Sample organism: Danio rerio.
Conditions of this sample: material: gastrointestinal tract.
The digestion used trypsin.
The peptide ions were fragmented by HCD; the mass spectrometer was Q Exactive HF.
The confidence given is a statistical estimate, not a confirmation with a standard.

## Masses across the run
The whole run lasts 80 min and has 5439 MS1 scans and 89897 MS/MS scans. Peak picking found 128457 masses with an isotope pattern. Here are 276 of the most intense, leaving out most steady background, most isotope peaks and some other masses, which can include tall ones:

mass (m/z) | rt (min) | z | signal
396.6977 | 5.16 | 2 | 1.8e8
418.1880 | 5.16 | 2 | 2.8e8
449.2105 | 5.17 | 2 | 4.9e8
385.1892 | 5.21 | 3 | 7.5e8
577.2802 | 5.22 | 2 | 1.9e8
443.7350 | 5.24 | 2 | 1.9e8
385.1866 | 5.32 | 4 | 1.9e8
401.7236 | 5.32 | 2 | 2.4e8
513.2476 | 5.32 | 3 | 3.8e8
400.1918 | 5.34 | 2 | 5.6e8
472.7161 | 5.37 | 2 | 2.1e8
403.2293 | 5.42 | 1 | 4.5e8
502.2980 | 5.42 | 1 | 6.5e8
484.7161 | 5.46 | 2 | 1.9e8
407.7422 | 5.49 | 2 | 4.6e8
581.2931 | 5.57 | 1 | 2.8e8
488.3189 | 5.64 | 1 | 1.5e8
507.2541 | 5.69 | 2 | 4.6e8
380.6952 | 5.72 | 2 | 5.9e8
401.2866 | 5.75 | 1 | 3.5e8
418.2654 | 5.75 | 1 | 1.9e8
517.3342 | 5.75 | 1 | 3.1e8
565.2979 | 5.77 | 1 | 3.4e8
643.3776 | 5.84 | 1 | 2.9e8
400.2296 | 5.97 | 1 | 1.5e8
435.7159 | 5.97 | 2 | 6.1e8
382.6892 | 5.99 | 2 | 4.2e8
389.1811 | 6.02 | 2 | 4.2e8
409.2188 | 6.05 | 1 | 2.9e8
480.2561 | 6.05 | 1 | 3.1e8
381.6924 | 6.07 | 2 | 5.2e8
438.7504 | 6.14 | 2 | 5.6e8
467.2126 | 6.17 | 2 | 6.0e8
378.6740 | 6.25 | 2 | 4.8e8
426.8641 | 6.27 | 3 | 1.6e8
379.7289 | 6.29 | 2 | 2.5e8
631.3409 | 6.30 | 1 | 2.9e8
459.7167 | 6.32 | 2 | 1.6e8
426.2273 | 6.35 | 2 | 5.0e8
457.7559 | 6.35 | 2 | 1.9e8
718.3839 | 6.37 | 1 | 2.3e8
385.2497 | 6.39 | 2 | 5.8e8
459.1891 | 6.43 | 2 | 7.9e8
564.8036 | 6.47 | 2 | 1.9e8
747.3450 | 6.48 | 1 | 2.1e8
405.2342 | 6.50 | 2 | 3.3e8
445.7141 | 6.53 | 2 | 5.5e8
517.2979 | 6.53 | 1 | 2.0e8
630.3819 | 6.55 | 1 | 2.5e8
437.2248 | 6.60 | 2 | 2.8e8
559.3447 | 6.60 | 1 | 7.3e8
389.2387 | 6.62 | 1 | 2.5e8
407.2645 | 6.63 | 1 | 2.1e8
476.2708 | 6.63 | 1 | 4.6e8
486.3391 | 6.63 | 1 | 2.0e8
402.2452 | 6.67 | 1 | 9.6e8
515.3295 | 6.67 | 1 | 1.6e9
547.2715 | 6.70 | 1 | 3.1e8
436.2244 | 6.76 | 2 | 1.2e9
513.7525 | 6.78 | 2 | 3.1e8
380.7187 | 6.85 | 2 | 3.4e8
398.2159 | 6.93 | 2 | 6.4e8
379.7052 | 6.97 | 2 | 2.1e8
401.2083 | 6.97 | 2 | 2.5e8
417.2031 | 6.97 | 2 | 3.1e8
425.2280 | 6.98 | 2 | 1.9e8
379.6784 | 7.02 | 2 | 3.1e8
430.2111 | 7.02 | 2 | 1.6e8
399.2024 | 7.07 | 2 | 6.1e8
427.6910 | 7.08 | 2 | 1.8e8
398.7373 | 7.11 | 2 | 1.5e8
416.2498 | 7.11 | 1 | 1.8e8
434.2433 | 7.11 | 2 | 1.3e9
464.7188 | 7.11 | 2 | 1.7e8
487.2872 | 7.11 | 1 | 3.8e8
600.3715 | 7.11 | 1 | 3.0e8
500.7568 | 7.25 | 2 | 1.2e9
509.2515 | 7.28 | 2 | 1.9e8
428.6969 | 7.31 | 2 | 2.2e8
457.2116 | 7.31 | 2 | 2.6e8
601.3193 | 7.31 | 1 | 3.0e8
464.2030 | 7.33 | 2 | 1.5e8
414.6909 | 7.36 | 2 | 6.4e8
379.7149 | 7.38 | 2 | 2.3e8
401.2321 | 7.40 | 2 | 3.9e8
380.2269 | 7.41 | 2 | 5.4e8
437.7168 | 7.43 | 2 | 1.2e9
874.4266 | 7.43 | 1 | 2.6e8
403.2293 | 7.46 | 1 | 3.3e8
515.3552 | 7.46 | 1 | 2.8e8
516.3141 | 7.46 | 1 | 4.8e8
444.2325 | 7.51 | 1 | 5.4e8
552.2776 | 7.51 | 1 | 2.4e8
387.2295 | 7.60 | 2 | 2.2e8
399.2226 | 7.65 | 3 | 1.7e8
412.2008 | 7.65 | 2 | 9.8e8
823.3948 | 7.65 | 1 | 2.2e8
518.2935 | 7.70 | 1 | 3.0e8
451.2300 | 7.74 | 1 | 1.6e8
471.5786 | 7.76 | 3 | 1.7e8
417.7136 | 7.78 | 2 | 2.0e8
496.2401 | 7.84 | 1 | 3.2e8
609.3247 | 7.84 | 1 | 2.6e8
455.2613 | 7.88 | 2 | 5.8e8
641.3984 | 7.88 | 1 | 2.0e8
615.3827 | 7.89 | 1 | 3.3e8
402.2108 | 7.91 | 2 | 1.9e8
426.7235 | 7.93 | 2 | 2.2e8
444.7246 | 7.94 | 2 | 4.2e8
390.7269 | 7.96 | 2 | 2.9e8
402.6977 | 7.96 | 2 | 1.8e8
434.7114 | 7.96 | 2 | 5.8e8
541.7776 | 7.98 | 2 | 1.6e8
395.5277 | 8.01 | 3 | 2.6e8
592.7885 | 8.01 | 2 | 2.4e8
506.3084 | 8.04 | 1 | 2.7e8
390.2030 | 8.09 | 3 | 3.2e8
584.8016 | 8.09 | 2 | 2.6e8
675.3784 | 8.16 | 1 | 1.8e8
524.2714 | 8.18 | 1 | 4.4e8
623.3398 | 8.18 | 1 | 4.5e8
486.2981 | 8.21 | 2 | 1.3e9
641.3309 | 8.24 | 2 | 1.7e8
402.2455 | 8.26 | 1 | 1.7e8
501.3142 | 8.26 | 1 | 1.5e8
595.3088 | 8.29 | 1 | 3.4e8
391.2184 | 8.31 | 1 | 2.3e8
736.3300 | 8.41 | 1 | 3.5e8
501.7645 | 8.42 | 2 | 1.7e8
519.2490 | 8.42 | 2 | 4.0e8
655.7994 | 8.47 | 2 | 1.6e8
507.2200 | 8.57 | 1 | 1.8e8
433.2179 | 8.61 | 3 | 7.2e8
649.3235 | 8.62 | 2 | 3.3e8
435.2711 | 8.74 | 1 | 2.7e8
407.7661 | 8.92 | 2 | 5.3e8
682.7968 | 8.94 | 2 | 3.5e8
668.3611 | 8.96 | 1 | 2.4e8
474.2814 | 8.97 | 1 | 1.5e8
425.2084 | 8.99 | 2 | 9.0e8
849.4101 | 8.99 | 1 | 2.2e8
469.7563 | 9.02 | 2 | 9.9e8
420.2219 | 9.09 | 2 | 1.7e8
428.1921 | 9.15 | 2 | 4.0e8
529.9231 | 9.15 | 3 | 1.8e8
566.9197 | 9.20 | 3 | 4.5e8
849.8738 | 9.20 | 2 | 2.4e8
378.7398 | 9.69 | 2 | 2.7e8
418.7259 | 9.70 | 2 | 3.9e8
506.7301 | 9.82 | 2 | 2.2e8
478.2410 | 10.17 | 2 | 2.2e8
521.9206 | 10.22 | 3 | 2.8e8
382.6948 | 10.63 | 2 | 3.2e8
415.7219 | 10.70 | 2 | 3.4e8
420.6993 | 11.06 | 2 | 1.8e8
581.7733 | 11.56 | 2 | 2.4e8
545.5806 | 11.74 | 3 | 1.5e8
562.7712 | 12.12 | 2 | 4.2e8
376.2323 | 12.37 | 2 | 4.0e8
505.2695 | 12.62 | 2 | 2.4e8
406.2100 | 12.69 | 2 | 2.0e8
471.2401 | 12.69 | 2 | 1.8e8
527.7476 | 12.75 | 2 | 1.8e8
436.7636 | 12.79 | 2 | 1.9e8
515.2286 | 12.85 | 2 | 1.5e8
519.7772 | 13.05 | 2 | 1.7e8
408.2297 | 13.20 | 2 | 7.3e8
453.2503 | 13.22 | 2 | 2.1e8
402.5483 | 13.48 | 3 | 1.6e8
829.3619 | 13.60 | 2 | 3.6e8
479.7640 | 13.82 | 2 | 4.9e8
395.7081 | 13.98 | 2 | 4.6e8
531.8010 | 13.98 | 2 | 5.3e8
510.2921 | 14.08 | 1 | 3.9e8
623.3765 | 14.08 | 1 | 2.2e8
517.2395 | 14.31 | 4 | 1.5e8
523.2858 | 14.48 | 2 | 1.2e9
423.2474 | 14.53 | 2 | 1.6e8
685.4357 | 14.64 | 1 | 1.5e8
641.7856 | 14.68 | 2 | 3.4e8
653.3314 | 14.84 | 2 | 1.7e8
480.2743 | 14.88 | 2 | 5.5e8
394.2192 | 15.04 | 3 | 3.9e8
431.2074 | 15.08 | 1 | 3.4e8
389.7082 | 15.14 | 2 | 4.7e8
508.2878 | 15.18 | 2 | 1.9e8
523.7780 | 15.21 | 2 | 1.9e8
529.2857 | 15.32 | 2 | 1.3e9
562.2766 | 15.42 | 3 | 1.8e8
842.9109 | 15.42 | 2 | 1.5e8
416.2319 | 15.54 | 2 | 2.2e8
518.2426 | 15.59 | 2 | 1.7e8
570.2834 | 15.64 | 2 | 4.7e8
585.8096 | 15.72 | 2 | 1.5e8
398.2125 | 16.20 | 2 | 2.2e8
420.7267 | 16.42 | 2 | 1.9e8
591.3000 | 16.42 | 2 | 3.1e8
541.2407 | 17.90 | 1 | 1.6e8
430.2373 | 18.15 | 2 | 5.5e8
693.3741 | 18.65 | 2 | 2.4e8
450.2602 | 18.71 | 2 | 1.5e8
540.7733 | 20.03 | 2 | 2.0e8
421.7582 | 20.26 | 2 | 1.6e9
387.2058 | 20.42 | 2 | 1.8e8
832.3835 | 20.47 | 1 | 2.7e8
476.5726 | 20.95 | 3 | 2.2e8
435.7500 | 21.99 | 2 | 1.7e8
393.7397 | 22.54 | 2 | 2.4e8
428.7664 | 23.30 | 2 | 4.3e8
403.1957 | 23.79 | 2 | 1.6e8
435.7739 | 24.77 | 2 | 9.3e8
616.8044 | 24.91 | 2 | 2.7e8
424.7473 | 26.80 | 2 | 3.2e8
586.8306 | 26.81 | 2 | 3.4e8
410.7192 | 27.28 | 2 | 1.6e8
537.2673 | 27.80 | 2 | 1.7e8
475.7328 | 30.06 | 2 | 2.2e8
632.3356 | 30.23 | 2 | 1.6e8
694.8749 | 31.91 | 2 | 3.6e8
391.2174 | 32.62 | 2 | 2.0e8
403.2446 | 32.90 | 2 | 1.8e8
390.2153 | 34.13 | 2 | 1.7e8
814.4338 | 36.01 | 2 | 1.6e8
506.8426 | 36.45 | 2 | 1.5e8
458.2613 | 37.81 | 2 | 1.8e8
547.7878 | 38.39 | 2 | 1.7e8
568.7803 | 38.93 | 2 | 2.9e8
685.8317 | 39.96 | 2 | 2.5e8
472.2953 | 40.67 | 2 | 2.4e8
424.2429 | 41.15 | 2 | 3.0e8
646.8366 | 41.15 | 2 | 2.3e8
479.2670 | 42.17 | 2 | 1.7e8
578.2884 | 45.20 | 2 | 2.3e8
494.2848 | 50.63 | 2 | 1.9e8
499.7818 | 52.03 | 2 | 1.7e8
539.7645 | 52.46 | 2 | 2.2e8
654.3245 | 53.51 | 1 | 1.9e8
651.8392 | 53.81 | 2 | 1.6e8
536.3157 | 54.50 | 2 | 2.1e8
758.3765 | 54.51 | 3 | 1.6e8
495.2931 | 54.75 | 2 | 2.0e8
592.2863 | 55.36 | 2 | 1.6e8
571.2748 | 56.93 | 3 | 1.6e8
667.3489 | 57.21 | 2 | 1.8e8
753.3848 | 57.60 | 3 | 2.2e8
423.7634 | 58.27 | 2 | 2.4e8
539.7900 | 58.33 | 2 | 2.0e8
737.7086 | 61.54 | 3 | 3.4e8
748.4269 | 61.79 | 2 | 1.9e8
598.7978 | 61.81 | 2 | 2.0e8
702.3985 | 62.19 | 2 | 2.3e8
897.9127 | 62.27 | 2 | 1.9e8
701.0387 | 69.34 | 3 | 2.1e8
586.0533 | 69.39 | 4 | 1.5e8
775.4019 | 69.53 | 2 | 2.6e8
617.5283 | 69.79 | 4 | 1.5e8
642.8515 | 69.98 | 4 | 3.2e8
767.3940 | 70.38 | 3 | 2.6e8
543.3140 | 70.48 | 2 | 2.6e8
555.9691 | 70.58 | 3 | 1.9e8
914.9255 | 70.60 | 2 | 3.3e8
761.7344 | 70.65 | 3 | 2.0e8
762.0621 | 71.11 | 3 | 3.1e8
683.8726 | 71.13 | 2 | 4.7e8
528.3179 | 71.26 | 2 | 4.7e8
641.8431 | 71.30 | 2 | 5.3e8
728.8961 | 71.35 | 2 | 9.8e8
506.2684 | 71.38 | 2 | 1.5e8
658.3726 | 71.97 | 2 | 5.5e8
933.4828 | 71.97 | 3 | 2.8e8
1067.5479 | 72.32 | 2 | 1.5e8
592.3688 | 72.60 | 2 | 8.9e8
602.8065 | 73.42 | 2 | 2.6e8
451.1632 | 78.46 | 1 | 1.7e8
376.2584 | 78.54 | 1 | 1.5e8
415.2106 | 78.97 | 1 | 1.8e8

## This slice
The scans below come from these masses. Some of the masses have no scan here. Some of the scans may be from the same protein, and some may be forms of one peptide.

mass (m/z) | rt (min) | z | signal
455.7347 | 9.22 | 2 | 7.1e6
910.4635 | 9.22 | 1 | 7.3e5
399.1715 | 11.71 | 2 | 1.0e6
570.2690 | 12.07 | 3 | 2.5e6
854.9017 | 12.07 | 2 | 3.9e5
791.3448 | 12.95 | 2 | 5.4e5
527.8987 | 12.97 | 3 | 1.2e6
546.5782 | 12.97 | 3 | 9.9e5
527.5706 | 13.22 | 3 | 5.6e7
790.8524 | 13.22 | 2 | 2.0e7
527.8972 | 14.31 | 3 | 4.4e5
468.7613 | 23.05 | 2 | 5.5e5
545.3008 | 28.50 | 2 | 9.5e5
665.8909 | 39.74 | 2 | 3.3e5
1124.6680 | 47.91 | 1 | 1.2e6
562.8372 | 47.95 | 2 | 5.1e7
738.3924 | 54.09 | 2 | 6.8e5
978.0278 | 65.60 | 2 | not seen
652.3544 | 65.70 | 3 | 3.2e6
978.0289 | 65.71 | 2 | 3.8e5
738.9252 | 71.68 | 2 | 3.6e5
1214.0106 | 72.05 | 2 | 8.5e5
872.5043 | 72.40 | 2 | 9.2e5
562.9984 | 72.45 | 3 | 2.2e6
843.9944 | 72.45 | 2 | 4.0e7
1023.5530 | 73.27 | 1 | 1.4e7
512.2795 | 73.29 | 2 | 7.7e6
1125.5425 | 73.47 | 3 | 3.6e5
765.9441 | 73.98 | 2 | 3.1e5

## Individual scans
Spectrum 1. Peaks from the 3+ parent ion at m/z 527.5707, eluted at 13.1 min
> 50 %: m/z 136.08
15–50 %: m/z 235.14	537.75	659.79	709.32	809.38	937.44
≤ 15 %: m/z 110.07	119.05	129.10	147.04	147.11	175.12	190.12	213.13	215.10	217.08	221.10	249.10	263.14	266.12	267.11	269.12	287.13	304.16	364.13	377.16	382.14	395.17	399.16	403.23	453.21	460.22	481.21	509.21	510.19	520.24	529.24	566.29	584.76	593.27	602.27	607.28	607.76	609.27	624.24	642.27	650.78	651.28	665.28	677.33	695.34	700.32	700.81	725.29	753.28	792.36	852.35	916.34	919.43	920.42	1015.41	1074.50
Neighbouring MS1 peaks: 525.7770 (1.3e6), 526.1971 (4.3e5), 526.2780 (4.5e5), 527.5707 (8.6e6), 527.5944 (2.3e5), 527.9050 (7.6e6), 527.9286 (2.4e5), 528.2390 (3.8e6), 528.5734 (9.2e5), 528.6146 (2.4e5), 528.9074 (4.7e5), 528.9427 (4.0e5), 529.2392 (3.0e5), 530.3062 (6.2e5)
Sequence: YVDEHQNEYVER
Assignment confidence: firm
Runners-up: -
Ions assigned: 110.07 = immonium H; 136.08 = immonium Y; 175.12 = y1; 215.10 = int(VD); 235.14 = a2; 249.10 = int(EH-H2O); 263.14 = b2; 266.12 = int(HQ); 267.11 = int(EH); 287.13 = y2-NH3; 304.16 = y2; 364.13 = int(DEH-H2O); 377.16 = int(EHQ-H2O); 382.14 = int(DEH); 395.17 = int(EHQ); 403.23 = y3; 460.22 = y7-H2O²⁺; 481.21 = int(VDEH); 509.21 = int(EHQN); 510.19 = int(DEHQ); 529.24 = y8-NH3²⁺; 537.75 = y8²⁺; 566.29 = y4; 593.27 = y9-H2O²⁺; 602.27 = y9²⁺; 650.78 = y10-H2O²⁺; 651.28 = y10-NH3²⁺; 659.79 = y10²⁺; 677.33 = y5-H2O; 695.34 = y5; 700.32 = y11-H2O²⁺; 700.81 = y11-NH3²⁺; 709.32 = y11²⁺; 792.36 = y6-NH3; 809.38 = y6; 919.43 = y7-H2O; 920.42 = y7-NH3; 937.44 = y7; 1015.41 = b8; 1074.50 = y8

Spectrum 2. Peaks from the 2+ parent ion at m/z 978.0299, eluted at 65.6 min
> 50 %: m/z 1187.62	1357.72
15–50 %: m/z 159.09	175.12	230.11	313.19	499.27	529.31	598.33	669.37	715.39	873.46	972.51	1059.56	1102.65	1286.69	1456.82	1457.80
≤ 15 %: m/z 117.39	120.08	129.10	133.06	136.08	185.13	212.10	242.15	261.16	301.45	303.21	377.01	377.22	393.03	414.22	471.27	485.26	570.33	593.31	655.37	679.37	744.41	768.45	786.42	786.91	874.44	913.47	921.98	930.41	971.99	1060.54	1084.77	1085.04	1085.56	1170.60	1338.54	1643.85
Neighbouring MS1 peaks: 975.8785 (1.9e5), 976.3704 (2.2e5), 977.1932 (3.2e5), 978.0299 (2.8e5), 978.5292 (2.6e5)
Sequence: LAQWVAVQSVSAWPEKR
Assignment confidence: firm
Runners-up: -
Ions assigned: 159.09 = immonium W; 175.12 = y1; 185.13 = b2; 303.21 = y2; 313.19 = b3; 471.27 = a4; 499.27 = b4; 529.31 = y4; 598.33 = b5; 669.37 = b6; 679.37 = y12²⁺; 715.39 = y5; 768.45 = b7; 786.42 = y6; 873.46 = y7; 972.51 = y8; 1059.56 = y9; 1170.60 = y10-NH3; 1187.62 = y10; 1286.69 = y11; 1357.72 = y12

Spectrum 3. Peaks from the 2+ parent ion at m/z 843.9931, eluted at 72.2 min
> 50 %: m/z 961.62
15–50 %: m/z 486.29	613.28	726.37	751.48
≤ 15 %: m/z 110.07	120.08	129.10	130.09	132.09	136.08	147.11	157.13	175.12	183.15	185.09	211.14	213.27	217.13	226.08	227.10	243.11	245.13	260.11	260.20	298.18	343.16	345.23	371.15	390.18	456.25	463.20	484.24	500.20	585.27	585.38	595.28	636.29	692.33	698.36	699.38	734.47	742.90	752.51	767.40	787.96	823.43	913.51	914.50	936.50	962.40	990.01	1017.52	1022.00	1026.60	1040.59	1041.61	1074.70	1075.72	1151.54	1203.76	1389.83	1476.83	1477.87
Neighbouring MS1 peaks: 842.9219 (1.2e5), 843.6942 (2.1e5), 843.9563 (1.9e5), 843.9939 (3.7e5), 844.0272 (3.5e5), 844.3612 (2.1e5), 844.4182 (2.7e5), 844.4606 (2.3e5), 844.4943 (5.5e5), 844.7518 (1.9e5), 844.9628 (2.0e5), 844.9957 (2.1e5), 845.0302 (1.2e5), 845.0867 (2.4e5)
Sequence: LPSGEEIPLPPIVLGR
Assignment confidence: firm
Runners-up: -
Ions assigned: 175.12 = y1; 183.15 = a2; 185.09 = int(PS); 211.14 = b2; 298.18 = b3; 345.23 = y3; 371.15 = int(PSGE); 456.25 = a5; 484.24 = b5; 500.20 = int(PSGEE); 595.28 = b6-H2O; 613.28 = b6; 726.37 = b7; 734.47 = y7-NH3; 751.48 = y7; 823.43 = b8; 936.50 = b9; 961.62 = y9; 1074.70 = y10; 1203.76 = y11; 1389.83 = y13; 1476.83 = y14

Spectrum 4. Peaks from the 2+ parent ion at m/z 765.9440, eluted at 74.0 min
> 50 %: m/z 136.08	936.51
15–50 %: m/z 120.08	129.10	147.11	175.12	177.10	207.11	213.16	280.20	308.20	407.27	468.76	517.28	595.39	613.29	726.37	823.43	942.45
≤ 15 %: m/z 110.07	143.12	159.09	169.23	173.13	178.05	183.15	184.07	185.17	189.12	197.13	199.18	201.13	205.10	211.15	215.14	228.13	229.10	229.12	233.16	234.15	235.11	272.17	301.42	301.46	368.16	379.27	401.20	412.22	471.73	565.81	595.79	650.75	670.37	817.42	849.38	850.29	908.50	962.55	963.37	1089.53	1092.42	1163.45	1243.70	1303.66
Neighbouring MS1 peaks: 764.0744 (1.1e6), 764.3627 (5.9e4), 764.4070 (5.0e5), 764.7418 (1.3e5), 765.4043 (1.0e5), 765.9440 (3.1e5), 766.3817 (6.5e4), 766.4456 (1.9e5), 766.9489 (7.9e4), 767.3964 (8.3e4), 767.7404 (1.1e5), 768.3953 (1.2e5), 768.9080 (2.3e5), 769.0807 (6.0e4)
Against scan 3, the neutral mass is about 156.10 Da lighter. The peaks in common include that scan's b2, b6, b7, b8 and b9. Moved by the same mass: that scan's y3 to 189.12 (y2 here), y7 to 595.39 (y6 here).
Sequence: LPSGEEIPLPPIVLG
Assignment confidence: firm
Runners-up: -
Ions assigned: 183.15 = a2; 189.12 = y2; 211.15 = b2; 308.20 = int(PLP); 407.27 = int(PPIV); 595.39 = y6; 613.29 = b6; 726.37 = b7; 823.43 = b8; 936.51 = b9; 1243.70 = b12

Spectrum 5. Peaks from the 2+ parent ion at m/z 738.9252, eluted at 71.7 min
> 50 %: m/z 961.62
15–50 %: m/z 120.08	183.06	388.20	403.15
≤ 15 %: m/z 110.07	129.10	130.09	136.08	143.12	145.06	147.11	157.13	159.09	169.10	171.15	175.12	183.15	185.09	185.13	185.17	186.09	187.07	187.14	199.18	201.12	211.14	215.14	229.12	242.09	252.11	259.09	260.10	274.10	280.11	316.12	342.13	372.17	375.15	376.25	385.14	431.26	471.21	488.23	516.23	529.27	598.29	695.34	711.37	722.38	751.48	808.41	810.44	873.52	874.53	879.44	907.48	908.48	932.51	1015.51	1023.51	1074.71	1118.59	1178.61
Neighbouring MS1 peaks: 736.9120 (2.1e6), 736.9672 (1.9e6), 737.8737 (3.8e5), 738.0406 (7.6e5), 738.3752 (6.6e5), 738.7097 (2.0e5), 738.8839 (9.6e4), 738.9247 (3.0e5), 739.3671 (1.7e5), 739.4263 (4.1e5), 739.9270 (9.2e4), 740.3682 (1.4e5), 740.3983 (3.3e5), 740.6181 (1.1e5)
Compared with scan 3, this peptide measures about 210.14 Da lighter. Shared peaks include scan 3's y1, y7, y9 and y10. Shifted by that mass: that scan's b5 to 274.10 (b3 here), b6 to 403.15 (b4 here), b7 to 516.23 (b5 here).
Sequence: SGEEIPLPPIVLGR
Assignment confidence: good
Runners-up: -
Ions assigned: 145.06 = b2; 175.12 = y1; 274.10 = b3; 316.12 = int(GEE); 372.17 = int(EEI); 375.15 = a4; 376.25 = y7²⁺; 385.14 = b4-H2O; 403.15 = b4; 488.23 = a5; 516.23 = b5; 751.48 = y7; 961.62 = y9; 1074.71 = y10

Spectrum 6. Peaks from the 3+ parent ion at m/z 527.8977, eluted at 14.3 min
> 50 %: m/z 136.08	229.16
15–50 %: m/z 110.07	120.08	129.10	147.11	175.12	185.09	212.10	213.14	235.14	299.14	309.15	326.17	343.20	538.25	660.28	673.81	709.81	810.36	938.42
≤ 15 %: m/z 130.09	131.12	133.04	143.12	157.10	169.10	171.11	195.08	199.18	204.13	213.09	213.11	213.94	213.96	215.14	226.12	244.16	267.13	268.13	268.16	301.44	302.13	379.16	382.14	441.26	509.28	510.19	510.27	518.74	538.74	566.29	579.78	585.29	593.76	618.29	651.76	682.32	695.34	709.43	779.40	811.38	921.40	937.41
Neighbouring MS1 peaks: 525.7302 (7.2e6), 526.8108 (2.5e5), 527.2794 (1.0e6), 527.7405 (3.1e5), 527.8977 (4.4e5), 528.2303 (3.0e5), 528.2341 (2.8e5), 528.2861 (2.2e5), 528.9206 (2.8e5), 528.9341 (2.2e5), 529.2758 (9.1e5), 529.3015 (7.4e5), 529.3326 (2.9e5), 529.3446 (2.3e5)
Relative to scan 1, the neutral mass is about 0.98 Da heavier. The peaks in common include that scan's y1, y4 and y5. Shifted by that mass, divided by the ion's charge: that scan's y6 to 810.36, y7 to 938.42, y8²⁺ to 538.25, y10²⁺ to 660.28, y11²⁺ to 709.81.
Sequence: YVDEHQN(+0.98)EYVER
Assignment confidence: firm
Runners-up: -
Ions assigned: 110.07 = immonium H; 136.08 = immonium Y; 175.12 = y1; 235.14 = a2; 382.14 = int(DEH); 510.19 = int(DEHQ); 538.25 = y8²⁺; 566.29 = y4; 593.76 = y9-H2O²⁺; 651.76 = y10-NH3²⁺; 660.28 = y10²⁺; 695.34 = y5; 709.81 = y11²⁺; 810.36 = y6; 921.40 = y7-NH3; 938.42 = y7

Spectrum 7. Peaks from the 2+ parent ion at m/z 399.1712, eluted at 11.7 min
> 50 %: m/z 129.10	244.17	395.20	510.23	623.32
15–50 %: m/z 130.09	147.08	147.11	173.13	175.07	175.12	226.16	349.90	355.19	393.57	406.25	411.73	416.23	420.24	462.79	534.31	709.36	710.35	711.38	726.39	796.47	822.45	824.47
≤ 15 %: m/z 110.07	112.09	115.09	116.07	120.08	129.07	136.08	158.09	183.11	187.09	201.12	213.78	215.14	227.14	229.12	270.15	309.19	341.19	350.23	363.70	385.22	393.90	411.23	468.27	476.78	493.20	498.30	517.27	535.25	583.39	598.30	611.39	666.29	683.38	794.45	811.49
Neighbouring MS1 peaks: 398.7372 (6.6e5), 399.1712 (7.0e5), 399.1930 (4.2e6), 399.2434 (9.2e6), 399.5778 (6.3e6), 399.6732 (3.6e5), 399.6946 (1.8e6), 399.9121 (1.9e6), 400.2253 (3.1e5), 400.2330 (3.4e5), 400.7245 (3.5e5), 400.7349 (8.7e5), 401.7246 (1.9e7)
Sequence: MMEMAGK
Assignment confidence: good
Runners-up: -
Ions assigned: 129.10 = y1-H2O; 130.09 = y1-NH3; 147.11 = y1; 535.25 = y5; 666.29 = y6

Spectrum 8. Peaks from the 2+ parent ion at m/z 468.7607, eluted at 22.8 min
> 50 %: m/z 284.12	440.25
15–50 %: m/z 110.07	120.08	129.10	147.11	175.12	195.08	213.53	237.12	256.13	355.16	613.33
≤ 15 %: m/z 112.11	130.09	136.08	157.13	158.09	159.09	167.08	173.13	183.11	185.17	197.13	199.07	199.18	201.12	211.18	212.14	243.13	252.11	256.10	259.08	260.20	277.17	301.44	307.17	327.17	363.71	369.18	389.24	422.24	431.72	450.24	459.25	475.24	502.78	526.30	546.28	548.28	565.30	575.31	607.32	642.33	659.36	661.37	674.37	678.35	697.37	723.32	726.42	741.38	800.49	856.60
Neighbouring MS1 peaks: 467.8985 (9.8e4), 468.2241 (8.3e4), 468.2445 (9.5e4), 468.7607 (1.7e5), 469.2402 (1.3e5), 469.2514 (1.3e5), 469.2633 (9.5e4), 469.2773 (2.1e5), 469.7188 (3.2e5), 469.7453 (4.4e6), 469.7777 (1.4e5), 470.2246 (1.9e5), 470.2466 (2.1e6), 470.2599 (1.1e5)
Sequence: (-17.03)-QVISHLEK
Assignment confidence: firm
Runners-up: -
Ions assigned: 110.07 = immonium H; 129.10 = y1-H2O; 130.09 = y1-NH3; 147.11 = y1; 183.11 = a2; 307.17 = y5²⁺; 363.71 = y6²⁺; 389.24 = y3; 526.30 = y4; 548.28 = b5; 613.33 = y5; 661.37 = b6; 726.42 = y6

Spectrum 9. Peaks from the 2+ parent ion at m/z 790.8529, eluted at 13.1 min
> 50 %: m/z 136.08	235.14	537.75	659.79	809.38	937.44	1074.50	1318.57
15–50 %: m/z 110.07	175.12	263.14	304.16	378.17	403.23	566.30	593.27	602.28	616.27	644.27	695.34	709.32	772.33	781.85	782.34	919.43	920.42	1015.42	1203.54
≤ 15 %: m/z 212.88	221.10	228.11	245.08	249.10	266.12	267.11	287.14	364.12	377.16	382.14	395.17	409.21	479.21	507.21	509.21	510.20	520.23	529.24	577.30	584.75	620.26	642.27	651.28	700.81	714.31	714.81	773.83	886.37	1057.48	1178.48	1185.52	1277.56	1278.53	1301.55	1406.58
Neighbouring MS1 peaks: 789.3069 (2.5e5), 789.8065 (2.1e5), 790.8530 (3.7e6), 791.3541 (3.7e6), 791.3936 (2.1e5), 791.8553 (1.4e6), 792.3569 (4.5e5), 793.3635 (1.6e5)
Same neutral mass as scan 1, at another charge and at about the same time. Shared peaks include that scan's y5, y6, y7, y8, y8²⁺, y9²⁺, y10²⁺ and y11²⁺.
Sequence: YVDEHQNEYVER
Assignment confidence: firm
Runners-up: -
Ions assigned: 110.07 = immonium H; 136.08 = immonium Y; 175.12 = y1; 235.14 = a2; 245.08 = int(DE); 249.10 = int(EH-H2O); 263.14 = b2; 266.12 = int(HQ); 267.11 = int(EH); 287.14 = y2-NH3; 304.16 = y2; 364.12 = int(DEH-H2O); 377.16 = int(EHQ-H2O); 378.17 = b3; 382.14 = int(DEH); 395.17 = int(EHQ); 403.23 = y3; 479.21 = a4; 507.21 = b4; 510.20 = int(DEHQ); 529.24 = y8-NH3²⁺; 537.75 = y8²⁺; 566.30 = y4; 593.27 = y9-H2O²⁺; 602.28 = y9²⁺; 616.27 = a5; 644.27 = b5; 651.28 = y10-NH3²⁺; 659.79 = y10²⁺; 695.34 = y5; 700.81 = y11-NH3²⁺; 709.32 = y11²⁺; 772.33 = b6; 781.85 = prec-H2O²⁺; 782.34 = prec-NH3²⁺; 809.38 = y6; 886.37 = b7; 919.43 = y7-H2O; 920.42 = y7-NH3; 937.44 = y7; 1015.42 = b8; 1057.48 = y8-NH3; 1074.50 = y8; 1178.48 = b9; 1203.54 = y9; 1277.56 = b10; 1301.55 = y10-NH3; 1318.57 = y10; 1406.58 = b11

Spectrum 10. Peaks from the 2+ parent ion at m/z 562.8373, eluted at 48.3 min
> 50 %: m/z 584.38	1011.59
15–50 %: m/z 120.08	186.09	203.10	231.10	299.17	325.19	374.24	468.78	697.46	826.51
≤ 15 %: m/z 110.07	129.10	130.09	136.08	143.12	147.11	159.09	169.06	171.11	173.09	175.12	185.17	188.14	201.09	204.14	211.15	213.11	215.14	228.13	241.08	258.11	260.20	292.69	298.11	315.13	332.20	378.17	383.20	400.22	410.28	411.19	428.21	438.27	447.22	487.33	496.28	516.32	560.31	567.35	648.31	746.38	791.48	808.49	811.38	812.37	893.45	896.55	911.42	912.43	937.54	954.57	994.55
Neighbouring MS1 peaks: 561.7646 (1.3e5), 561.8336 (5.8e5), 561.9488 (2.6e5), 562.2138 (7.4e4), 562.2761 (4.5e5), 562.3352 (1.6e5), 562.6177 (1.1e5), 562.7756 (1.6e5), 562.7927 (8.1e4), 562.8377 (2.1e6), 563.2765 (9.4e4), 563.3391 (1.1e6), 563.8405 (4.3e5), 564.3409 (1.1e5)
Sequence: IGQELPINIK
Assignment confidence: firm
Runners-up: -
Ions assigned: 129.10 = y1-H2O; 130.09 = y1-NH3; 143.12 = a2; 147.11 = y1; 171.11 = b2; 186.09 = int(GQ); 211.15 = int(LP); 228.13 = int(IN); 258.11 = int(QE); 260.20 = y2; 292.69 = y5²⁺; 299.17 = b3; 315.13 = int(GQE); 325.19 = int(PIN); 374.24 = y3; 400.22 = a4; 411.19 = b4-NH3; 428.21 = b4; 438.27 = int(LPIN); 468.78 = y8-H2O²⁺; 487.33 = y4; 567.35 = y5-NH3; 584.38 = y5; 697.46 = y6; 808.49 = y7-H2O; 826.51 = y7; 937.54 = y8-NH3; 954.57 = y8; 994.55 = y9-NH3; 1011.59 = y9

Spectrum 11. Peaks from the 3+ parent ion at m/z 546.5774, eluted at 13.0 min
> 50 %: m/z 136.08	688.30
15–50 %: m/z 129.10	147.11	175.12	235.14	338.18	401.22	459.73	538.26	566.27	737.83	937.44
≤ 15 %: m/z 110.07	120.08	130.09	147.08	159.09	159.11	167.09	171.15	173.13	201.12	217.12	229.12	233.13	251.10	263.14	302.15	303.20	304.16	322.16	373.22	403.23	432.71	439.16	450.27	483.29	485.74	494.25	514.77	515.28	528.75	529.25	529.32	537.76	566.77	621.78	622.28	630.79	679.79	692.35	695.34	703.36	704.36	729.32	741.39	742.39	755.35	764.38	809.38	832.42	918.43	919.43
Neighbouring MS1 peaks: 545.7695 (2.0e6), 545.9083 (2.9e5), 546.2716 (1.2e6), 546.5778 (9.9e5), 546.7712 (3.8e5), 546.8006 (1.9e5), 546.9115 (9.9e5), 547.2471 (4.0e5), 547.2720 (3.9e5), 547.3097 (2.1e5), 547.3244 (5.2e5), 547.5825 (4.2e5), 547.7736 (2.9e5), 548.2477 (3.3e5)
Compared with scan 9, the neutral mass is about 57.02 Da heavier. Shared peaks include scan 9's b2, y1, y2, y3, y5, y6 and y7. Shifted by that mass, divided by the ion's charge: scan 9's y9²⁺ to 630.79, y10²⁺ to 688.30, y11²⁺ to 737.83.
Sequence: YVDEH(+57.02)QNEYVER
Assignment confidence: tentative
Runners-up: YVDE(+57.02)HQNEYVER (speculative)
Ions assigned under the best match: 110.07 = immonium H; 136.08 = immonium Y; 175.12 = y1; 201.12 = int(VE-CO); 229.12 = int(VE); 235.14 = a2; 263.14 = b2; 304.16 = y2; 403.23 = y3; 439.16 = int(DEH(+57.02)); 621.78 = y9-H2O²⁺; 622.28 = y9-NH3²⁺; 630.79 = y9²⁺; 679.79 = y10-NH3²⁺; 688.30 = y10²⁺; 695.34 = y5; 729.32 = y11-NH3²⁺; 737.83 = y11²⁺; 809.38 = y6; 919.43 = y7-H2O; 937.44 = y7

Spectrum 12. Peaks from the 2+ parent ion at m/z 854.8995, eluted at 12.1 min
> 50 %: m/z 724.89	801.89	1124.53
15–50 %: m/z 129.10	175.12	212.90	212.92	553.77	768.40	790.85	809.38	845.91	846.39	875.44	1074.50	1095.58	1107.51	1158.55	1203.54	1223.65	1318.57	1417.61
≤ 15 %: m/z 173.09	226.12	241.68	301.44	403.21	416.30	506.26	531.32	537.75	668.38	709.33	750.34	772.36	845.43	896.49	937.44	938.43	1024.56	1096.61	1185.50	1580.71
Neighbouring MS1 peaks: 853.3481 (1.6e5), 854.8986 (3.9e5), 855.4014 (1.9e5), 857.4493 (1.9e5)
Compared with scan 9, this peptide measures about 128.09 Da heavier. Recurring here: that scan's y1, y6, y7, y8, y8²⁺, y9, y10 and y11²⁺. Shifted by that mass: that scan's b3 to 506.26 (b4 here), b5 to 772.36 (b6 here).
Sequence: KYVDEHQNEYVER
Assignment confidence: firm
Runners-up: -
Ions assigned: 175.12 = y1; 506.26 = b4; 537.75 = y8²⁺; 709.33 = y11²⁺; 772.36 = b6; 790.85 = y12²⁺; 809.38 = y6; 846.39 = prec-NH3²⁺; 937.44 = y7; 1074.50 = y8; 1203.54 = y9; 1318.57 = y10; 1580.71 = y12

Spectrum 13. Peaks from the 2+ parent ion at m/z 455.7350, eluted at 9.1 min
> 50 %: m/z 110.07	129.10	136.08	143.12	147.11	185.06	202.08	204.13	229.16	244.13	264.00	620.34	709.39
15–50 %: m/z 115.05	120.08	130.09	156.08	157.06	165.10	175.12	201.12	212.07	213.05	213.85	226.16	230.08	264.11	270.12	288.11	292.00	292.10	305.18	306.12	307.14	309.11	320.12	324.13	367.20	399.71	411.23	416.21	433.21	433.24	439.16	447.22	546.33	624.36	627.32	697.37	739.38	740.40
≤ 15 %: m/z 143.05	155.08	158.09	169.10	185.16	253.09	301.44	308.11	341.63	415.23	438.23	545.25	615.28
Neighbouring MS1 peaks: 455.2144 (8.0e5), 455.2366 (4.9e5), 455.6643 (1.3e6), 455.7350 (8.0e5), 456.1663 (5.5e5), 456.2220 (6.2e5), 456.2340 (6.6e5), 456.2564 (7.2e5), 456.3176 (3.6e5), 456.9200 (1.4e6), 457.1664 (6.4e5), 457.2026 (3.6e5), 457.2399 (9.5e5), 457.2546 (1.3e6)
Sequence: SNYIQGTK
Assignment confidence: firm
Runners-up: -
Ions assigned: 129.10 = y1-H2O; 130.09 = y1-NH3; 136.08 = immonium Y; 147.11 = y1; 185.06 = b2-NH3; 202.08 = b2; 305.18 = y3; 415.23 = y4-H2O; 416.21 = y4-NH3; 433.24 = y4; 447.22 = prec-NH3²⁺; 546.33 = y5; 709.39 = y6

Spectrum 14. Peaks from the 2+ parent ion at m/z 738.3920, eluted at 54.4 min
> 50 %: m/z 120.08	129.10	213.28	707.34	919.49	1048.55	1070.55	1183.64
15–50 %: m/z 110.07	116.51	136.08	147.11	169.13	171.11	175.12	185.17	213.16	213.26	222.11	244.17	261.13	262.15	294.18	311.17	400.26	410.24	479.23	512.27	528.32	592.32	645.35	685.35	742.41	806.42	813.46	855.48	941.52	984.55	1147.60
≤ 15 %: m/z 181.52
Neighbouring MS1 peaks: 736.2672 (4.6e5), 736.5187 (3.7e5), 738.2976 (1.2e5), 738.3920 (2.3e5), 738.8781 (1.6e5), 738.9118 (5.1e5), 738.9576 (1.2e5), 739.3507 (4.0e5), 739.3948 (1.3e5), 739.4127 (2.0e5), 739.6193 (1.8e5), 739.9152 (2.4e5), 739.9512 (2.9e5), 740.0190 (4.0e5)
Sequence: LGGTVELVDIGM(+15.99)QK
Assignment confidence: firm
Runners-up: -
Ions assigned: 129.10 = y1-H2O; 147.11 = y1; 171.11 = b2; 311.17 = b4-H2O; 410.24 = b5-H2O; 479.23 = y4; 528.32 = y5-CH4SO; 592.32 = y5; 707.34 = y6; 742.41 = y7-CH4SO; 806.42 = y7; 919.49 = y8; 1048.55 = y9; 1147.60 = y10

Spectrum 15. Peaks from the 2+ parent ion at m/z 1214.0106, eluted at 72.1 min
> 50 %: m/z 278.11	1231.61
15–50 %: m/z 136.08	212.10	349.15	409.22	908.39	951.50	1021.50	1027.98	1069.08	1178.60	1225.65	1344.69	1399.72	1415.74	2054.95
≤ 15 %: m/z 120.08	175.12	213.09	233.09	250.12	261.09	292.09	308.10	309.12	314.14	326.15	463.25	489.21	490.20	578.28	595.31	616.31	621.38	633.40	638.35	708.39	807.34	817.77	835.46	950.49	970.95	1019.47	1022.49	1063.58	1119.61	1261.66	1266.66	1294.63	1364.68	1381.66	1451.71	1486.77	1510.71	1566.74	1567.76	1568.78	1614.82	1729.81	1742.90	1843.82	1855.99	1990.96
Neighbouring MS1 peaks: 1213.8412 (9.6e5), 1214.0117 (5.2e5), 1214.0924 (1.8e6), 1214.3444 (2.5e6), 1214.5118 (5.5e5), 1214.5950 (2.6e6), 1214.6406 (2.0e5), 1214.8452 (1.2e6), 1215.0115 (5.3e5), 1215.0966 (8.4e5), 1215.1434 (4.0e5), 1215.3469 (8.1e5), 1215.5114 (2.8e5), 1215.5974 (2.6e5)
Sequence: FC(+57.02)FEGM(+15.99)EESGSEGLDDLVFSR
Assignment confidence: good
Runners-up: -
Ions assigned: 120.08 = immonium F; 175.12 = y1; 308.10 = b2; 409.22 = y3; 621.38 = y5; 1294.63 = y12; 1381.66 = y13; 1510.71 = y14

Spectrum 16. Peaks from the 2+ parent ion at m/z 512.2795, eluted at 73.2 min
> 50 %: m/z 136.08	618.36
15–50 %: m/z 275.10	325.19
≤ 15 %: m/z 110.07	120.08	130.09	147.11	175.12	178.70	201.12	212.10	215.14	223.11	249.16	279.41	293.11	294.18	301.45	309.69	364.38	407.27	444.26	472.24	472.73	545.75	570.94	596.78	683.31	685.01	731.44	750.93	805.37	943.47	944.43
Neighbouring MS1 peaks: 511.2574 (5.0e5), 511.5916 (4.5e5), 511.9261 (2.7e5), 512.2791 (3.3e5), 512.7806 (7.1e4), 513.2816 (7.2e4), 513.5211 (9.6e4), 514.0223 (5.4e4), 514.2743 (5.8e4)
Sequence: (+42.01)-SYLPNLFK
Assignment confidence: firm
Runners-up: -
Ions assigned: 120.08 = immonium F; 130.09 = y1-NH3; 136.08 = immonium Y; 147.11 = y1; 212.10 = int(PN); 275.10 = b2-H2O; 293.11 = b2; 294.18 = y2; 309.69 = y5²⁺; 325.19 = int(LPN); 407.27 = y3; 618.36 = y5; 731.44 = y6

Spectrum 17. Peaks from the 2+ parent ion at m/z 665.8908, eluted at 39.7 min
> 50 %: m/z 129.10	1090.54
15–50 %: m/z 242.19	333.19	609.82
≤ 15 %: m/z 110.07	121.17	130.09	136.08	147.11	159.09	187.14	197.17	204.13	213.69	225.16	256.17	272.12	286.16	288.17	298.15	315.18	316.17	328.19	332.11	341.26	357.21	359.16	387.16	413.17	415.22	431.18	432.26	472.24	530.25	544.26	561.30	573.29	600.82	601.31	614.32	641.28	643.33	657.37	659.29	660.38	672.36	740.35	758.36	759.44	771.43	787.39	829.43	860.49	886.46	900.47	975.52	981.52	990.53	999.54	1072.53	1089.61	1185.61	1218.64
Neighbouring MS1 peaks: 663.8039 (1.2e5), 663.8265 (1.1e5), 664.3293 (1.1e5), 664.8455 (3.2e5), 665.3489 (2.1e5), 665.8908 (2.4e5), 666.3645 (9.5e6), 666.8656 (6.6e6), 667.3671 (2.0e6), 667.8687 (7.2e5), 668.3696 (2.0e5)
Sequence: IKVPGIYDQVAK
Assignment confidence: good
Runners-up: -
Ions assigned: 129.10 = y1-H2O; 130.09 = y1-NH3; 136.08 = immonium Y; 147.11 = y1; 225.16 = b2-NH3; 242.19 = b2; 341.26 = b3; 990.53 = y9
Likely interfering peptide: LKDDTVVEVWK [z=2] - 333.19 = y2; 357.21 = b3; 432.26 = y3; 472.24 = b4; 561.30 = y4; 573.29 = b5; 660.38 = y5; 672.36 = b6; 759.44 = y6; 771.43 = b7; 860.49 = y7; 900.47 = b8; 975.52 = y8; 999.54 = b9; 1090.54 = y9; 1185.61 = b10; 1218.64 = y10

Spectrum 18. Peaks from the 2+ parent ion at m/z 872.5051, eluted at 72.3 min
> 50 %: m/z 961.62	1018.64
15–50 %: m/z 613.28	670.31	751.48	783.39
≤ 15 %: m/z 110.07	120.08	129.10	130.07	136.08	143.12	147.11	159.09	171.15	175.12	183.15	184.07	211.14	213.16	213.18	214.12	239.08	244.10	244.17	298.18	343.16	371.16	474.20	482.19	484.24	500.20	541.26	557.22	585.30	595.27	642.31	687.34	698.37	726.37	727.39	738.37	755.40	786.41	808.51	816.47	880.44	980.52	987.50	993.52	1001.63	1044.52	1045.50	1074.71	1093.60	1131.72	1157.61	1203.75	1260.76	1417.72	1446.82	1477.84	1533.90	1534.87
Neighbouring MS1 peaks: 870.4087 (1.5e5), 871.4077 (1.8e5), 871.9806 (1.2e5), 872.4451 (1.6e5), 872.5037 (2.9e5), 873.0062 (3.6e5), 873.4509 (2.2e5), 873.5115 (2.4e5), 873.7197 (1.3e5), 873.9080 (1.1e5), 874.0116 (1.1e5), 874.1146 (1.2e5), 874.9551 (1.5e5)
Sequence: unassigned

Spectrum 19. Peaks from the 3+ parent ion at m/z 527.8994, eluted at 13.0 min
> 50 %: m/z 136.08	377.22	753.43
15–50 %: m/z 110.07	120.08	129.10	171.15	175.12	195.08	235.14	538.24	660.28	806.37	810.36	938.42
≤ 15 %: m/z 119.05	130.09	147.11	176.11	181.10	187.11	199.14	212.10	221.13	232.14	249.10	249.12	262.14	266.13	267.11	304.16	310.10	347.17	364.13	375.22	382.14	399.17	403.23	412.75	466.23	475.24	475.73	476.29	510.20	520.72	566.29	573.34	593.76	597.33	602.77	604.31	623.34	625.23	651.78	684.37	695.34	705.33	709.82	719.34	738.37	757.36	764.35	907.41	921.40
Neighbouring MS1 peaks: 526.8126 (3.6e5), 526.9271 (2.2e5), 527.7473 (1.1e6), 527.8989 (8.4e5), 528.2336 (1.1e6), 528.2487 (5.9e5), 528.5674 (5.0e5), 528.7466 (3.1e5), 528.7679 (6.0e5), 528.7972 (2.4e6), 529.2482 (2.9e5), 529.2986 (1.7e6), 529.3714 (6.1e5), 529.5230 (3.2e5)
The same precursor as scan 6. Recurring here: scan 6's y1, y4, y5, y6, y7, y8²⁺, y10²⁺ and y11²⁺.
Sequence: YVDEHQN(+0.98)EYVER
Assignment confidence: firm
Runners-up: -
Ions assigned: 110.07 = immonium H; 136.08 = immonium Y; 175.12 = y1; 235.14 = a2; 304.16 = y2; 364.13 = int(DEH-H2O); 382.14 = int(DEH); 403.23 = y3; 510.20 = int(DEHQ); 538.24 = y8²⁺; 566.29 = y4; 593.76 = y9-H2O²⁺; 602.77 = y9²⁺; 660.28 = y10²⁺; 695.34 = y5; 709.82 = y11²⁺; 810.36 = y6; 921.40 = y7-NH3; 938.42 = y7

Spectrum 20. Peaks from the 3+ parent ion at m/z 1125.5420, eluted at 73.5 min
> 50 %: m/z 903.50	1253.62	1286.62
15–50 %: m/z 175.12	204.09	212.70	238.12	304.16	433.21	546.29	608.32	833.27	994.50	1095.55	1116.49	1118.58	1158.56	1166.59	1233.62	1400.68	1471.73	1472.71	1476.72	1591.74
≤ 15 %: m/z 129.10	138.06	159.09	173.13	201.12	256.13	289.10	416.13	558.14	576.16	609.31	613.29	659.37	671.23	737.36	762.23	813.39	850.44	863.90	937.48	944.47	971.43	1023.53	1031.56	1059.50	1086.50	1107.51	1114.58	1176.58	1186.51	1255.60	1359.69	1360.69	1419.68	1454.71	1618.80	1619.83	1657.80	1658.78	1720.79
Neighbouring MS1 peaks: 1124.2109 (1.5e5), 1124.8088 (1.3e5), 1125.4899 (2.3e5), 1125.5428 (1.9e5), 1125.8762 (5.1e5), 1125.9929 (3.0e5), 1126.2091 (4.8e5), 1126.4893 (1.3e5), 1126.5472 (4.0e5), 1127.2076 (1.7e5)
Sequence: TVC(+57.02)IYGHLDVQPASIEDGWDSQPFILEER
Assignment confidence: firm
Runners-up: -
Ions assigned: 159.09 = immonium W; 173.13 = a2; 175.12 = y1; 201.12 = b2; 238.12 = int(PAS-H2O); 256.13 = int(PAS); 304.16 = y2; 433.21 = y3; 546.29 = y4; 613.29 = int(PASIED); 659.37 = y5; 903.50 = y7; 944.47 = b8; 1031.56 = y8; 1059.50 = b9; 1118.58 = y9; 1158.56 = b10; 1233.62 = y10; 1286.62 = b11; 1454.71 = b13; 1471.73 = b26²⁺; 1476.72 = y12; 1591.74 = y13; 1720.79 = y14
Likely interfering peptide: QC(+57.02)GSC(+57.02)WAFSATGSLEGQTFR [z=2] - 289.10 = b2; 608.32 = y5; 737.36 = y6; 850.44 = y7; 937.48 = y8; 994.50 = y9; 1095.55 = y10; 1166.59 = y11; 1253.62 = y12; 1400.68 = y13; 1657.80 = y15

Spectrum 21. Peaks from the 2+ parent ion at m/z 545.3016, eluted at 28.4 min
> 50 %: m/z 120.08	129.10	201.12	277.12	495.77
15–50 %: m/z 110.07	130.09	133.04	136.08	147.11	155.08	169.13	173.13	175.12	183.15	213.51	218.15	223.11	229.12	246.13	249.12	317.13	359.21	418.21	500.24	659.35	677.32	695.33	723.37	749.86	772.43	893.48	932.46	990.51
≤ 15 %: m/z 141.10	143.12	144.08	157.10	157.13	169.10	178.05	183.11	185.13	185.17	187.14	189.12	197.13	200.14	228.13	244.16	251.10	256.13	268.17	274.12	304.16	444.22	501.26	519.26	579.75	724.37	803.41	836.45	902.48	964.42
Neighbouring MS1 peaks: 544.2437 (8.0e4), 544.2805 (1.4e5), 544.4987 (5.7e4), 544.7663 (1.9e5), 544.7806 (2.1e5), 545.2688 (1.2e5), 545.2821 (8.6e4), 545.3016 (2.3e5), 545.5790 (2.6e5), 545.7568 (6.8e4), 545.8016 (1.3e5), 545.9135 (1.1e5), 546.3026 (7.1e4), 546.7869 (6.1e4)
Sequence: VPGIYDQVAK
Assignment confidence: firm
Runners-up: -
Ions assigned: 129.10 = y1-H2O; 130.09 = y1-NH3; 136.08 = immonium Y; 147.11 = y1; 169.13 = a2; 197.13 = b2; 200.14 = y2-H2O; 201.12 = y2-NH3; 218.15 = y2; 268.17 = int(PGI); 495.77 = y9²⁺; 723.37 = y6; 836.45 = y7; 893.48 = y8; 990.51 = y9

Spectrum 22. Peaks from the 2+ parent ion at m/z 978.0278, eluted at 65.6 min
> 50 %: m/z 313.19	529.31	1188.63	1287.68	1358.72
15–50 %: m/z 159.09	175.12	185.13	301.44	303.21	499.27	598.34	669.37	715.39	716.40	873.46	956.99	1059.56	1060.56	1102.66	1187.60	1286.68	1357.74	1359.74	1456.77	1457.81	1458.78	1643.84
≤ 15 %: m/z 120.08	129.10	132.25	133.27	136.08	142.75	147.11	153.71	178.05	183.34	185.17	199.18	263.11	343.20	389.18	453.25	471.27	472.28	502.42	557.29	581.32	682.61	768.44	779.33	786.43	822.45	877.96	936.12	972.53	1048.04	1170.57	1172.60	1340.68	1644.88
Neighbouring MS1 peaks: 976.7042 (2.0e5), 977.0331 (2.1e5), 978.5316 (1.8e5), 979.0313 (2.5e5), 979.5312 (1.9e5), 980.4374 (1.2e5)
Same precursor as scan 2 and at about the same time. Shared peaks include scan 2's y5, y6, y7, y8, y9, y10, y11 and y12.
Sequence: LAQWVAVQSVSAWPEKR
Assignment confidence: firm
Runners-up: -
Ions assigned: 159.09 = immonium W; 175.12 = y1; 185.13 = b2; 303.21 = y2; 313.19 = b3; 471.27 = a4; 499.27 = b4; 529.31 = y4; 598.34 = b5; 669.37 = b6; 715.39 = y5; 768.44 = b7; 786.43 = y6; 873.46 = y7; 972.53 = y8; 1059.56 = y9; 1187.60 = y10; 1286.68 = y11; 1357.74 = y12

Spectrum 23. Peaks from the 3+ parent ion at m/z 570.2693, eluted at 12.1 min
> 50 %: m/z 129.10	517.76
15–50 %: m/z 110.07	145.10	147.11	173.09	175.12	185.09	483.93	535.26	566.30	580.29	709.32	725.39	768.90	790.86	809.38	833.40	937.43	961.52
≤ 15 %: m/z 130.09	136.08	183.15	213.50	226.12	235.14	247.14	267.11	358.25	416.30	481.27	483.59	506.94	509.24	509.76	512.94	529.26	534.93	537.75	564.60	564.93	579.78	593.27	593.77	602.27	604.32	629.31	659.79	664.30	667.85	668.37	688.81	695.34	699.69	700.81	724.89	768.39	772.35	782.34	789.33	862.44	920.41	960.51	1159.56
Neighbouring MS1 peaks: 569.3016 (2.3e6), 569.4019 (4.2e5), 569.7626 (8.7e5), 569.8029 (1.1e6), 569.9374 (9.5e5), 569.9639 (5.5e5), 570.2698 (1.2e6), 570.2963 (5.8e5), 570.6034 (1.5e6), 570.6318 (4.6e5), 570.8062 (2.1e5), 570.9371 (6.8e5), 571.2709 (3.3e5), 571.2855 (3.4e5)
The same neutral mass as scan 12, in a different charge state and at about the same time. The peaks in common include scan 12's y1, y6, y7, y8²⁺, y11²⁺ and y12²⁺.
Sequence: KYVDEHQNEYVER
Assignment confidence: firm
Runners-up: -
Ions assigned: 110.07 = immonium H; 136.08 = immonium Y; 175.12 = y1; 537.75 = y8²⁺; 564.60 = prec-NH3³⁺; 564.93 = prec-NH3³⁺ isotope; 566.30 = y4; 593.27 = y9-H2O²⁺; 593.77 = y9-NH3²⁺; 602.27 = y9²⁺; 659.79 = y10²⁺; 695.34 = y5; 700.81 = y11-NH3²⁺; 709.32 = y11²⁺; 782.34 = y12-NH3²⁺; 790.86 = y12²⁺; 809.38 = y6; 920.41 = y7-NH3; 937.43 = y7

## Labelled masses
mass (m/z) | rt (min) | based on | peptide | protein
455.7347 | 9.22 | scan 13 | SNYIQGTK | cndp2
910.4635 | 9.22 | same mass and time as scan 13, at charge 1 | SNYIQGTK | cndp2
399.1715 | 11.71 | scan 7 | MMEMAGK | cndp2
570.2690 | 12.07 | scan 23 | KYVDEHQNEYVER | cndp2
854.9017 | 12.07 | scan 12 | KYVDEHQNEYVER | cndp2
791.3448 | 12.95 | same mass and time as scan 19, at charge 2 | YVDEHQN(+0.98)EYVER | cndp2
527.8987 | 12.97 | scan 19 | YVDEHQN(+0.98)EYVER | cndp2
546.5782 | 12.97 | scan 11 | YVDEH(+57.02)QNEYVER (uncertain) | cndp2, if the peptide is right
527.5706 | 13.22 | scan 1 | YVDEHQNEYVER | cndp2
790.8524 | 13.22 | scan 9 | YVDEHQNEYVER | cndp2
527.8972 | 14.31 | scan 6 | YVDEHQN(+0.98)EYVER | cndp2
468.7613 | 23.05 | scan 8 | (-17.03)-QVISHLEK | cndp2
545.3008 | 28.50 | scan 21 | VPGIYDQVAK | cndp2
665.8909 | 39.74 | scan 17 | IKVPGIYDQVAK | cndp2
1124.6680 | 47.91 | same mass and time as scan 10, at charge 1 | IGQELPINIK | cndp2
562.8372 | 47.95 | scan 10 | IGQELPINIK | cndp2
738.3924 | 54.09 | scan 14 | LGGTVELVDIGM(+15.99)QK | cndp2
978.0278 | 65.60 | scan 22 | LAQWVAVQSVSAWPEKR | cndp2
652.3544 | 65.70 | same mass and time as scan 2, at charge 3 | LAQWVAVQSVSAWPEKR | cndp2
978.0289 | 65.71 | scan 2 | LAQWVAVQSVSAWPEKR | cndp2
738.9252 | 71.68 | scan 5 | SGEEIPLPPIVLGR | cndp2
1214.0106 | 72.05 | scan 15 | FC(+57.02)FEGM(+15.99)EESGSEGLDDLVFSR | cndp2
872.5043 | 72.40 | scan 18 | unknown | -
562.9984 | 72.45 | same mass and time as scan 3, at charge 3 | LPSGEEIPLPPIVLGR | cndp2
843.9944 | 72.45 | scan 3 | LPSGEEIPLPPIVLGR | cndp2
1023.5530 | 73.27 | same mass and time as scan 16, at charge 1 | (+42.01)-SYLPNLFK | cndp2
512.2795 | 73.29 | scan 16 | (+42.01)-SYLPNLFK | cndp2
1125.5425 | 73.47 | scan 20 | TVC(+57.02)IYGHLDVQPASIEDGWDSQPFILEER | cndp2
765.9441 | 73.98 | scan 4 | LPSGEEIPLPPIVLG | cndp2

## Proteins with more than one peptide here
- Scans 1, 2, 3, 4, 5, 6, 7, 8, 9, 10, 12, 13, 14, 15, 16, 17, 19, 20, 21, 22 and 23: 16 peptides of Cytosolic non-specific dipeptidase isoform X1 (cndp2, A0AC58HXJ6). These scans cover residues 2-38, 44-50, 55-84, 93-121, 150-180, 257-268, 356-363 and 454-461 of its 474 residues. Scan 11 may belong here too.